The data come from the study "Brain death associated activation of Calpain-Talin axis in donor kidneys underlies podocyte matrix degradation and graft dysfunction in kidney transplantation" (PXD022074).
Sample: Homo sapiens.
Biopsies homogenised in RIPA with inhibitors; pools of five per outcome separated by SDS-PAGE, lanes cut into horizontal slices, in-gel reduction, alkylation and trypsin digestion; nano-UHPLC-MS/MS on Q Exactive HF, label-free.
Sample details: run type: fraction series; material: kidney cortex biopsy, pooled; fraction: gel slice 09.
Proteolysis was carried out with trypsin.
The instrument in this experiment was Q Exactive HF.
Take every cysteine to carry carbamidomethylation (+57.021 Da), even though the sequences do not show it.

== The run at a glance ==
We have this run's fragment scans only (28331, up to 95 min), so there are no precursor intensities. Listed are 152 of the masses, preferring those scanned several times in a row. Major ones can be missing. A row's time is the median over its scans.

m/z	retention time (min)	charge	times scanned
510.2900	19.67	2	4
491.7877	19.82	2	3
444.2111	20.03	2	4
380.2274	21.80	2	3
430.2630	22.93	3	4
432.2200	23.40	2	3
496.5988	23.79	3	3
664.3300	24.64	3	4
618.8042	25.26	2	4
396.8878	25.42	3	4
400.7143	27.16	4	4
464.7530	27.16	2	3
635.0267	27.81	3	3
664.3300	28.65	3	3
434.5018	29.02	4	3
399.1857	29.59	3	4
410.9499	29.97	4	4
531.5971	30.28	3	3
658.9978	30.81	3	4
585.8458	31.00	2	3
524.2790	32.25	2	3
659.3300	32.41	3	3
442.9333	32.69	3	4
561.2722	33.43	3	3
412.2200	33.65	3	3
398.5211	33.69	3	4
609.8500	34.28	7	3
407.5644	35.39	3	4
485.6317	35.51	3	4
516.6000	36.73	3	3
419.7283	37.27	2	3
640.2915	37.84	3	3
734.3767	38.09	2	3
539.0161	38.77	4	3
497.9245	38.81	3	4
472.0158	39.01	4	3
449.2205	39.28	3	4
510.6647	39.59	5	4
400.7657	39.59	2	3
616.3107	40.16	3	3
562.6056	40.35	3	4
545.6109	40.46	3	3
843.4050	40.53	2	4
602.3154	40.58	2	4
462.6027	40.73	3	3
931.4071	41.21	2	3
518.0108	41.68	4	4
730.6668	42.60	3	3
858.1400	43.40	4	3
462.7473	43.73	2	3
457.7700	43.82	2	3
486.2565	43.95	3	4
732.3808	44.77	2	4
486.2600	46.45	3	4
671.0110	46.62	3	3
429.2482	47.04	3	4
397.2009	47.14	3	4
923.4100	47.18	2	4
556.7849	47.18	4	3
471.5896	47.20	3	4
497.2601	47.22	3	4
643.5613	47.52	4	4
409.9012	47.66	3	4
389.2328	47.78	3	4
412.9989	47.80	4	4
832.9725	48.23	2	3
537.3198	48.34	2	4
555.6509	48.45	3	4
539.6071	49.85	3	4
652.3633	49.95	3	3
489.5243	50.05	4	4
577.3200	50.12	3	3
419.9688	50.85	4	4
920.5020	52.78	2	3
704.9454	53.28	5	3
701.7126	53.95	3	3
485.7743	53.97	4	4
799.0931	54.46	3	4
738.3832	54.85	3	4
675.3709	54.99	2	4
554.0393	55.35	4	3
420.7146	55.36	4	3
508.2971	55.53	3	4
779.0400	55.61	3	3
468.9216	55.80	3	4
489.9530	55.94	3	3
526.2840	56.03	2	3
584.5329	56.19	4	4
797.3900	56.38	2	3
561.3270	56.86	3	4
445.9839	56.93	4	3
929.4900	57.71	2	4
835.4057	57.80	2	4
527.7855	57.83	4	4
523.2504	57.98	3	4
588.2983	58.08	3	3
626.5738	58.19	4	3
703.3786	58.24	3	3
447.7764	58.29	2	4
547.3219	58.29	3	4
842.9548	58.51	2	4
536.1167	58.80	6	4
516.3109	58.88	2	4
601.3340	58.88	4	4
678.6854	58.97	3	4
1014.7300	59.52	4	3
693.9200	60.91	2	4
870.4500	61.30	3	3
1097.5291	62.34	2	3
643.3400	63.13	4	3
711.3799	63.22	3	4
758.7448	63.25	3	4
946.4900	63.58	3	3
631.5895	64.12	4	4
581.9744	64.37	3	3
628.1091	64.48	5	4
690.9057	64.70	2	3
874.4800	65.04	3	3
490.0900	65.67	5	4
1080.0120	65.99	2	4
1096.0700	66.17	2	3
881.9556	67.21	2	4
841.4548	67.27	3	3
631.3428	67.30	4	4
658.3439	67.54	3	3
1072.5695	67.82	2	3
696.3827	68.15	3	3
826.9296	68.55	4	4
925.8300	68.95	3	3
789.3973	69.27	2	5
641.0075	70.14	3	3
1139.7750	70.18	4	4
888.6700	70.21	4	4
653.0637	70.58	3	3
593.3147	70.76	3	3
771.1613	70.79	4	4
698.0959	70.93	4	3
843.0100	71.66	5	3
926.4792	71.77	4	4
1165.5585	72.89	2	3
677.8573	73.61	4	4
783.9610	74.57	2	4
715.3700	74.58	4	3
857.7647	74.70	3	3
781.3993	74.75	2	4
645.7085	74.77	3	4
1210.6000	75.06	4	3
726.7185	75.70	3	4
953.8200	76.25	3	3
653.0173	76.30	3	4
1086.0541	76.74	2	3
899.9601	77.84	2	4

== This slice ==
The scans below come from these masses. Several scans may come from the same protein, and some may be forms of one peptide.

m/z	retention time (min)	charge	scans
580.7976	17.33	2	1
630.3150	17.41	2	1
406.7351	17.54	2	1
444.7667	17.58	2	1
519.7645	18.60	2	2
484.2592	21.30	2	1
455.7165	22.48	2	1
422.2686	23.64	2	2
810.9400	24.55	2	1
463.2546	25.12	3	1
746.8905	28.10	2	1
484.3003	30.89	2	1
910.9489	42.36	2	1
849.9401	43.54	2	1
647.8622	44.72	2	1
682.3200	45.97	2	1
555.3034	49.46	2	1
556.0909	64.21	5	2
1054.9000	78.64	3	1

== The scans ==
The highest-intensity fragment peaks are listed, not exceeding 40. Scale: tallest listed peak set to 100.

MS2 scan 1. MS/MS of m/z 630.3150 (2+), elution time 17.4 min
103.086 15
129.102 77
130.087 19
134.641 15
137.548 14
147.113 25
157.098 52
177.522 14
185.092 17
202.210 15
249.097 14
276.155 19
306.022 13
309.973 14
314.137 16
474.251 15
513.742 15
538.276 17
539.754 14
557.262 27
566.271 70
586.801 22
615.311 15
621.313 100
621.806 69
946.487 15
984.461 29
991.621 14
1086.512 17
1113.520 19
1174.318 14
Marked peaks: 147.113 (y(1) +K) | 276.155 (y(2) +E) | 946.487 (y(8)) | 538.276 (y(9)++ +E) | 586.801 (y(10)++ +P) | 185.092 (b(2) +SP) | 314.137 (b(3) +E) | 1113.520 (b(10)) | 557.262 (b(10)++) | 129.102 (y(1)-H2O) | 130.087 (y(1)-NH3) | 157.098 (a(2)) | 621.313 (p-H2O++) | 621.806 (p-NH3++)
Likeliest peptide: SPEERKEGAEK
ID confidence: 0.99

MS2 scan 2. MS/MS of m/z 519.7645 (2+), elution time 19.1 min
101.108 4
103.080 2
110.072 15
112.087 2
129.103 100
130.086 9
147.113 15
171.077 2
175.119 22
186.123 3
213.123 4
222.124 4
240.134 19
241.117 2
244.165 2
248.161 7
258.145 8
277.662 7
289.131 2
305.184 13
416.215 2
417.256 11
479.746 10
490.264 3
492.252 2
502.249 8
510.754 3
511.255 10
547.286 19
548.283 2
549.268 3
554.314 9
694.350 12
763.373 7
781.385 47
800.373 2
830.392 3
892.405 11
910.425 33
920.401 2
Marked peaks: 147.113 (y(1) +K) | 248.161 (y(2) +T) | 305.184 (y(3) +G) | 490.264 (y(5) +GQ) | 547.286 (y(6) +G) | 694.350 (y(7) +F) | 781.385 (y(8) +S) | 910.425 (y(9) +E) | 258.145 (b(2) +KE) | 492.252 (b(4) +SF) | 549.268 (b(5) +G) | 892.405 (b(9)) | 129.103 (y(1)-H2O) | 130.086 (y(1)-NH3) | 416.215 (y(4)-NH3) | 763.373 (y(8)-H2O) | 240.134 (b(2)-H2O) | 241.117 (b(2)-NH3) | 101.108 (a(1)) | 510.754 (p-H2O++) | 511.255 (p-NH3++)
Likeliest peptide: KESFGGQGTK
ID confidence: 0.99

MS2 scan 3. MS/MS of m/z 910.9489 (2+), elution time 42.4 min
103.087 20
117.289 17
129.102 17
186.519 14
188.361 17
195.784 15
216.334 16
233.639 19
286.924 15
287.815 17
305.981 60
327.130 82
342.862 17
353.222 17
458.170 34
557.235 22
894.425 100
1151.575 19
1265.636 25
Marked peaks: 894.425 (y(8)) | 1151.575 (y(10) +EK) | 327.130 (b(3) +(+26.02)-QGD) | 458.170 (b(4) +M) | 557.235 (b(5) +V)
Likeliest peptide: (+26.02)-QGDMVLEKPYSEATAR
ID confidence: 0.40

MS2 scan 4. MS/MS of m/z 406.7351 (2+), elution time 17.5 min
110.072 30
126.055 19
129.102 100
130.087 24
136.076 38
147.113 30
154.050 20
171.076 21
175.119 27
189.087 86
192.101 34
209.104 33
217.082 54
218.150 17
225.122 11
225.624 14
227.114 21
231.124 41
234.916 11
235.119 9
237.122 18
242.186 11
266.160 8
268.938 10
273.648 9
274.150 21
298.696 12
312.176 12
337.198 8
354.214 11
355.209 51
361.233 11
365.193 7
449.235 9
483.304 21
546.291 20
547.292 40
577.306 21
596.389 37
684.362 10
Marked peaks: 147.113 (y(1) +K) | 218.150 (y(2) +A) | 355.209 (y(3) +H) | 483.304 (y(4) +K) | 596.389 (y(5) +L) | 298.696 (y(5)++) | 217.082 (b(2) +SE) | 129.102 (y(1)-H2O) | 130.087 (y(1)-NH3) | 337.198 (y(3)-H2O) | 354.214 (y(6)-H2O++) | 577.306 (b(5)-H2O) | 189.087 (a(2)) | 110.072 (imm(H))
Likeliest peptide: SELKHAK
ID confidence: 0.99

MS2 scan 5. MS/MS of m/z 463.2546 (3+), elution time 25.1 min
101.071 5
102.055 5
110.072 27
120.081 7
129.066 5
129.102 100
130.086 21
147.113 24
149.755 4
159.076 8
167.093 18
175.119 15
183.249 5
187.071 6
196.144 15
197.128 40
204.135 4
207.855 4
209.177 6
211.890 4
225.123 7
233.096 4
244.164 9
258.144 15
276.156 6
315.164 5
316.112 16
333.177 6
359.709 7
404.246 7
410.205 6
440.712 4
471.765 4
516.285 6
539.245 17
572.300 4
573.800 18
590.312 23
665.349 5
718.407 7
Marked peaks: 147.113 (y(1) +K) | 276.156 (y(2) +E) | 404.246 (y(3) +K) | 590.312 (y(5) +AD) | 718.407 (y(6) +K) | 359.709 (y(6)++) | 516.285 (y(9)++ +AEI) | 573.800 (y(10)++ +D) | 129.102 (y(1)-H2O) | 130.086 (y(1)-NH3) | 258.144 (y(2)-H2O) | 572.300 (y(5)-H2O) | 471.765 (y(8)-H2O++) | 225.123 (b(2)-NH3) | 410.205 (b(4)-H2O) | 539.245 (b(5)-H2O) | 101.071 (a(1)) | 315.164 (internal-KAD) | 316.112 (internal-DAE) | 102.055 (imm(E))
Likeliest peptide: QLDAEIKADKEK
ID confidence: 0.99

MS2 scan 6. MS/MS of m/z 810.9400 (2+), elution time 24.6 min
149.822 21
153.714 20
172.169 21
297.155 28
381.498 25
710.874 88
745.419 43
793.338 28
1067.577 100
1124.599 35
Marked peaks: 745.419 (y(7)) | 1067.577 (y(10) +PPQ) | 1124.599 (y(11) +G) | 710.874 (y(14)++ +PAQ) | 297.155 (internal-PAQ)
Likeliest peptide: LSPAQGPPQPQSSAKK
ID confidence: 0.90

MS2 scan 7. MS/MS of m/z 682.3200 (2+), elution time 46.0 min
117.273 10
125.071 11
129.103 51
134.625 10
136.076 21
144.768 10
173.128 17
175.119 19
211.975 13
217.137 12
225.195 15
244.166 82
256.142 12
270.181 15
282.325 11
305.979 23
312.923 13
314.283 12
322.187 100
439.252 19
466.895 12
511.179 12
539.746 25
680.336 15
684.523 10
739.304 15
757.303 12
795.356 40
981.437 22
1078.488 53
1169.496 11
Marked peaks: 175.119 (y(1) +R) | 322.187 (y(2) +F) | 680.336 (y(5) +DKD) | 795.356 (y(6) +D) | 981.437 (y(7) +W) | 1078.488 (y(8) +P) | 539.746 (y(8)++)
Likeliest peptide: GDIPWDDKDFR
ID confidence: 0.99

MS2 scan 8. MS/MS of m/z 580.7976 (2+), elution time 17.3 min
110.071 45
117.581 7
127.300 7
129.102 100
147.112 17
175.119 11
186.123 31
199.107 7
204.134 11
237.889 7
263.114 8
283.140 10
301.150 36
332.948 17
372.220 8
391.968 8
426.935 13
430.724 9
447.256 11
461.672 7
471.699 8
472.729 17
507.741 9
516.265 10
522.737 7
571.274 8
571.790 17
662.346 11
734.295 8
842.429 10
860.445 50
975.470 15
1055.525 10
Marked peaks: 147.112 (y(1) +K) | 204.134 (y(2) +G) | 447.256 (y(4) +KD) | 662.346 (y(7) +SGA) | 860.445 (y(9) +PT) | 430.724 (y(9)++) | 975.470 (y(10) +D) | 186.123 (b(2) +GK) | 301.150 (b(3) +D) | 842.429 (b(9)) | 507.741 (b(11)++ +DG) | 129.102 (y(1)-H2O) | 283.140 (b(3)-H2O) | 571.790 (p-H2O++) | 199.107 (internal-PT)
Likeliest peptide: GKDPTSGAKDGK
ID confidence: 0.99

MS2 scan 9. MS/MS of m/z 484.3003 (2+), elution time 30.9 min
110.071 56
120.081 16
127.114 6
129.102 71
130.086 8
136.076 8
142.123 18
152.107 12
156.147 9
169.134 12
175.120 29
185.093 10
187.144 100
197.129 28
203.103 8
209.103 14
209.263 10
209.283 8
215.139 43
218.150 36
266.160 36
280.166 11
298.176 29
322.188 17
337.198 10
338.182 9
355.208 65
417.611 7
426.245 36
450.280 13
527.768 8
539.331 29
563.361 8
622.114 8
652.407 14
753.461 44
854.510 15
Marked peaks: 218.150 (y(2) +KA) | 355.208 (y(3) +H) | 426.245 (y(4) +A) | 539.331 (y(5) +L) | 652.407 (y(6) +L) | 753.461 (y(7) +T) | 854.510 (y(8) +T) | 215.139 (b(2) +LT) | 337.198 (y(3)-H2O) | 338.182 (y(3)-NH3) | 197.129 (b(2)-H2O) | 298.176 (b(3)-H2O) | 187.144 (a(2)) | 185.093 (internal-TT-H2O) | 203.103 (internal-TT) | 209.103 (internal-AH) | 266.160 (internal-HK) | 322.188 (internal-LAH) | 450.280 (internal-LAHK) | 110.071 (imm(H))
Likeliest peptide: LTTLLAHKA
ID confidence: 0.99

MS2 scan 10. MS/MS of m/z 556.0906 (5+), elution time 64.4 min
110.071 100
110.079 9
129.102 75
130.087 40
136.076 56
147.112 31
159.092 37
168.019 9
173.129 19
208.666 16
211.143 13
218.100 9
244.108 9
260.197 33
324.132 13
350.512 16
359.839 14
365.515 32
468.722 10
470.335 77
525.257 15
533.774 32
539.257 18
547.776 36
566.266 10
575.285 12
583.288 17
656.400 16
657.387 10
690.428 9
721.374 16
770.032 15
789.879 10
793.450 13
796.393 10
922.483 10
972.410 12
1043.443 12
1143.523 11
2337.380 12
Marked peaks: 147.112 (y(1) +K) | 260.197 (y(2) +L) | 470.335 (y(4) +PL) | 656.400 (y(6) +AD) | 793.450 (y(7) +H) | 922.483 (y(8) +E) | 721.374 (y(12)++) | 547.776 (b(10)++) | 365.515 (b(10)+++) | 583.288 (b(11)++ +A) | 789.879 (b(15)++) | 129.102 (y(1)-H2O) | 130.087 (y(1)-NH3) | 539.257 (b(10)-NH3++) | 211.143 (internal-PL) | 244.108 (internal-GW) | 324.132 (internal-HAD) | 110.071 (imm(H)) | 136.076 (imm(Y)) | 159.092 (imm(W))
Likeliest peptide: KTVAYHEAGHAVAGWYLEHADPLLK
ID confidence: 0.90

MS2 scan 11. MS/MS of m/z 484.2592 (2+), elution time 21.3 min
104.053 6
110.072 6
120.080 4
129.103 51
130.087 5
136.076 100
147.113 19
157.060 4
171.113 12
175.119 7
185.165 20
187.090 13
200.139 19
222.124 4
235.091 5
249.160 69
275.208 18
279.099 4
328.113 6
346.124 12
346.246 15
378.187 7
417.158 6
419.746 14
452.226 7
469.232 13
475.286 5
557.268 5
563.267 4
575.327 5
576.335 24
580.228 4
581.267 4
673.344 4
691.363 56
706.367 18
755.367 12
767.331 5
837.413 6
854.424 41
Marked peaks: 147.113 (y(1) +K) | 275.208 (y(2) +K) | 346.246 (y(3) +A) | 475.286 (y(4) +E) | 576.335 (y(5) +T) | 691.363 (y(6) +D) | 854.424 (y(7) +Y) | 129.103 (y(1)-H2O) | 130.087 (y(1)-NH3) | 673.344 (y(6)-H2O) | 249.160 (a(2)) | 200.139 (internal-AK) | 279.099 (internal-YD) | 328.113 (internal-DTE-H2O) | 346.124 (internal-DTE) | 417.158 (internal-DTEA) | 136.076 (imm(Y))
Likeliest peptide: LYDTEAKK
ID confidence: 0.99

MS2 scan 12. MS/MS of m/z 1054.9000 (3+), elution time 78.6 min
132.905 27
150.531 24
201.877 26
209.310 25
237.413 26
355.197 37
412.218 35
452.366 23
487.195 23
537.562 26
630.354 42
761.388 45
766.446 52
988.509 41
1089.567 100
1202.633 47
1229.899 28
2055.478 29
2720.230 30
Marked peaks: 630.354 (y(5)) | 761.388 (y(6) +M) | 988.509 (y(8) +NL) | 1089.567 (y(9) +T) | 1202.633 (y(10) +I) | 412.218 (b(4)-H2O)
Likeliest peptide: QTSILPEKGVAALQNNFFITNLMDVLQR via the M+2 peak
ID confidence: 0.35
Alternatives: QTSILPEKGVAALQNN(+0.98)FFITNLMDVLQR via the M+1 peak, probability 0.15; QTSILPEKGVAALQN(+0.98)NFFITNLMDVLQR via the M+1 peak, probability 0.10
The extra dalton could be deamidation or an isotope peak.

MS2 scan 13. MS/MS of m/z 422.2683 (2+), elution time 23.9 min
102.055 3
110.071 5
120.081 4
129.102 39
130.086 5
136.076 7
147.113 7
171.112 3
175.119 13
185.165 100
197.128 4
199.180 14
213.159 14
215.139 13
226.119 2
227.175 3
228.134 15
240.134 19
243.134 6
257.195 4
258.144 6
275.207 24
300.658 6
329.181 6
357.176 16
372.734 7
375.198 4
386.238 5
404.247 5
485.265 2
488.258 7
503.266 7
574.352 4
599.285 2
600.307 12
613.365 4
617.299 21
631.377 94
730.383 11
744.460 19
Marked peaks: 147.113 (y(1) +K) | 275.207 (y(2) +K) | 404.247 (y(3) +E) | 574.352 (y(5) +GL) | 631.377 (y(6) +G) | 744.460 (y(7) +I) | 372.734 (y(7)++) | 213.159 (b(2) +VI) | 129.102 (y(1)-H2O) | 130.086 (y(1)-NH3) | 257.195 (y(2)-H2O) | 386.238 (y(3)-H2O) | 613.365 (y(6)-H2O) | 185.165 (a(2)) | 171.112 (internal-IG) | 215.139 (internal-LE-CO) | 228.134 (internal-IGG) | 240.134 (internal-EK-H2O) | 243.134 (internal-LE) | 258.144 (internal-EK) | 357.176 (internal-GGLE) | 102.055 (imm(E))
Likeliest peptide: VIGGLEKK
ID confidence: 0.99

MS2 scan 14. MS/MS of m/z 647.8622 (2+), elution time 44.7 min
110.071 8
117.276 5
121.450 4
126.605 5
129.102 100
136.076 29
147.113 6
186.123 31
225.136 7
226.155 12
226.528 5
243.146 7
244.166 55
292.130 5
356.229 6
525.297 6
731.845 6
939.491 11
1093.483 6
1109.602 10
Marked peaks: 147.113 (y(1) +K) | 244.166 (y(2) +P) | 939.491 (y(8)) | 1109.602 (y(10) +GL) | 186.123 (b(2) +GK) | 243.146 (b(3) +G) | 356.229 (b(4) +L) | 129.102 (y(1)-H2O) | 226.155 (y(2)-H2O) | 225.136 (b(3)-H2O) | 292.130 (internal-QY) | 136.076 (imm(Y))
Likeliest peptide: GKGLGYAQYLPK
ID confidence: 0.90

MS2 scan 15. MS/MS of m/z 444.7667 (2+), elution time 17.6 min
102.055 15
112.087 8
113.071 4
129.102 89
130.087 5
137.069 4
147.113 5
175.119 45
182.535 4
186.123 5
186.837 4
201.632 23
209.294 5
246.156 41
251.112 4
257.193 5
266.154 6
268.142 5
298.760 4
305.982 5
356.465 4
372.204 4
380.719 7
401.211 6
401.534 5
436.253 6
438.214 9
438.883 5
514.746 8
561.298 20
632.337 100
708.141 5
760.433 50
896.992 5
Marked peaks: 175.119 (y(1) +R) | 246.156 (y(2) +A) | 561.298 (y(5) +SVE) | 632.337 (y(6) +A) | 760.433 (y(7) +K) | 380.719 (y(7)++) | 257.193 (b(2) +KK) | 372.204 (y(7)-NH3++) | 436.253 (p-NH3++) | 102.055 (imm(E)) | 112.087 (imm(R-NH3))
Likeliest peptide: KKASVEAR
ID confidence: 0.99

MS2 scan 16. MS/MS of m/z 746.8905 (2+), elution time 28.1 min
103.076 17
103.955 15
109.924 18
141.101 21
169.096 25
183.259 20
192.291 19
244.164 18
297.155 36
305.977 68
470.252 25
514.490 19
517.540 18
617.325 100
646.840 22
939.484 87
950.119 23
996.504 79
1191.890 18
Relative to scan 6, the neutral mass is about 128.10 Da lighter. Moved by the same mass, divided by the ion's charge: that scan's y(7) to 617.325 (y(6) here), y(10) to 939.484 (y(9) here), y(11) to 996.504 (y(10) here), y(14)++ to 646.840 (y(13)++ here).
Marked peaks: 617.325 (y(6)) | 939.484 (y(9) +PPQ) | 470.252 (y(9)++) | 996.504 (y(10) +G) | 646.840 (y(13)++ +PAQ) | 141.101 (internal-PA-CO) | 169.096 (internal-PA) | 297.155 (internal-PAQ)
Likeliest peptide: LSPAQGPPQPQSSAK
ID confidence: 0.90

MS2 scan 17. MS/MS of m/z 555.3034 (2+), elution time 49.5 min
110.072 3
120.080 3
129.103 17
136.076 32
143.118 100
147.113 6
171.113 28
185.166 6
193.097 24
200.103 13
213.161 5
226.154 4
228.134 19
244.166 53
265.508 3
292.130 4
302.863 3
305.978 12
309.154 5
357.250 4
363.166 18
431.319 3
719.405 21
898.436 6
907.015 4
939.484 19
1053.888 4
Against scan 14, this peptide measures about 185.12 Da lighter. The peaks in common include that scan's y(1) and y(2). Moved by the same mass: that scan's b(4) to 171.113 (b(2) here).
Marked peaks: 147.113 (y(1) +K) | 244.166 (y(2) +P) | 357.250 (y(3) +L) | 719.405 (y(6) +AQY) | 171.113 (b(2) +GL) | 228.134 (b(3) +G) | 129.103 (y(1)-H2O) | 226.154 (y(2)-H2O) | 143.118 (a(2)) | 200.103 (internal-AQ) | 292.130 (internal-QY) | 363.166 (internal-YAQ) | 136.076 (imm(Y))
Likeliest peptide: GLGYAQYLPK
ID confidence: 0.99

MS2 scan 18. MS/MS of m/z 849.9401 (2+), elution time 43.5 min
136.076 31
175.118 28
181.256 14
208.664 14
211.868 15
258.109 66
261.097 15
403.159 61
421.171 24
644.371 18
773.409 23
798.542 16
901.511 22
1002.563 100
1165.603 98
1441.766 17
Marked peaks: 175.118 (y(1) +R) | 644.371 (y(5)) | 773.409 (y(6) +E) | 901.511 (y(7) +K) | 1002.563 (y(8) +T) | 1165.603 (y(9) +Y) | 1441.766 (y(11) +YL) | 258.109 (b(2) +EQ) | 421.171 (b(3) +Y) | 403.159 (b(3)-H2O) | 136.076 (imm(Y))
Likeliest peptide: EQYLYTKEQLLDR
ID confidence: 0.99

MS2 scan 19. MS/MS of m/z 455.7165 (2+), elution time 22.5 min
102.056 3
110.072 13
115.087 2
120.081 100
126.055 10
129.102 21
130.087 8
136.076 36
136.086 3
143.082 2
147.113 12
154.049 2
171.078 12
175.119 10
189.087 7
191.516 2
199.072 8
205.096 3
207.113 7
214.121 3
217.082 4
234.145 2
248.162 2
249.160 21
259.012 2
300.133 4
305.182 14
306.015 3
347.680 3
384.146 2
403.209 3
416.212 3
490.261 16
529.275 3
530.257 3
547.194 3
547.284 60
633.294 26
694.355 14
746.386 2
Relative to scan 2, this peptide measures about 128.10 Da lighter. Shared peaks include scan 2's y(1), y(2), y(3), y(5), y(6) and y(7).
Marked peaks: 147.113 (y(1) +K) | 248.162 (y(2) +T) | 305.182 (y(3) +G) | 490.261 (y(5) +GQ) | 547.284 (y(6) +G) | 694.355 (y(7) +F) | 347.680 (y(7)++) | 217.082 (b(2) +ES) | 129.102 (y(1)-H2O) | 130.087 (y(1)-NH3) | 416.212 (y(4)-NH3) | 529.275 (y(6)-H2O) | 530.257 (y(6)-NH3) | 199.072 (b(2)-H2O) | 102.056 (a(1)) | 189.087 (a(2)) | 205.096 (internal-FG) | 300.133 (internal-GGQG) | 120.081 (imm(F))
Likeliest peptide: ESFGGQGTK
ID confidence: 0.99

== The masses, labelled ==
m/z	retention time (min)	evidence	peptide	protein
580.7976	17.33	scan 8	GKDPTSGAKDGK	WDR91
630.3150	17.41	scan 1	SPEERKEGAEK	EXOC3
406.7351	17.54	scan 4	SELKHAK	ALDH18A1
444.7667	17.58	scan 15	KKASVEAR	EXOC3
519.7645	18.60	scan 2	KESFGGQGTK	WDR91
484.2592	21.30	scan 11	LYDTEAKK	WDR91
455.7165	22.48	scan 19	ESFGGQGTK	WDR91
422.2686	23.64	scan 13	VIGGLEKK	AFG3L2
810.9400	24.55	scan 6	LSPAQGPPQPQSSAKK	WDR91
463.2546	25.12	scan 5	QLDAEIKADKEK	WDR91
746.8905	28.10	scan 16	LSPAQGPPQPQSSAK	WDR91
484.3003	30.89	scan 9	LTTLLAHKA	WDR91
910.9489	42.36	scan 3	(+26.02)-QGDMVLEKPYSEATAR (only a guess)	AFG3L2, if the peptide is right
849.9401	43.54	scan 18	EQYLYTKEQLLDR	AFG3L2
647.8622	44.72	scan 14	GKGLGYAQYLPK	AFG3L2
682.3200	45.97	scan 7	GDIPWDDKDFR	AFG3L2
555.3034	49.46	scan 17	GLGYAQYLPK	AFG3L2
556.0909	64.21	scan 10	KTVAYHEAGHAVAGWYLEHADPLLK	AFG3L2
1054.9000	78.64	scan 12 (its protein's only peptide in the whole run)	QTSILPEKGVAALQNNFFITNLMDVLQR via the M+2 peak (only a guess)	TRIM2, if the peptide is right (rests on one peptide)

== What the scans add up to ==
- Scans 1 and 15: 2 peptides of Exocyst complex component 3 (EXOC3, O60645). These scans cover residues 39-46 and 619-629 of its 745 residues.
- Scans 2, 5, 6, 8, 9, 11, 16 and 19: 8 peptides of WD repeat-containing protein 91 (WDR91, A4D1P6). These scans cover residues 27-38, 276-312, 477-484 and 739-747 of its 747 residues.
- Scans 7, 10, 13, 14, 17 and 18: 6 peptides of Mitochondrial inner membrane m-AAA protease component AFG3L2 (AFG3L2, Q9Y4W6). These scans cover residues 134-144, 552-559, 569-593 and 600-624 of its 797 residues. Scan 3 may belong here too.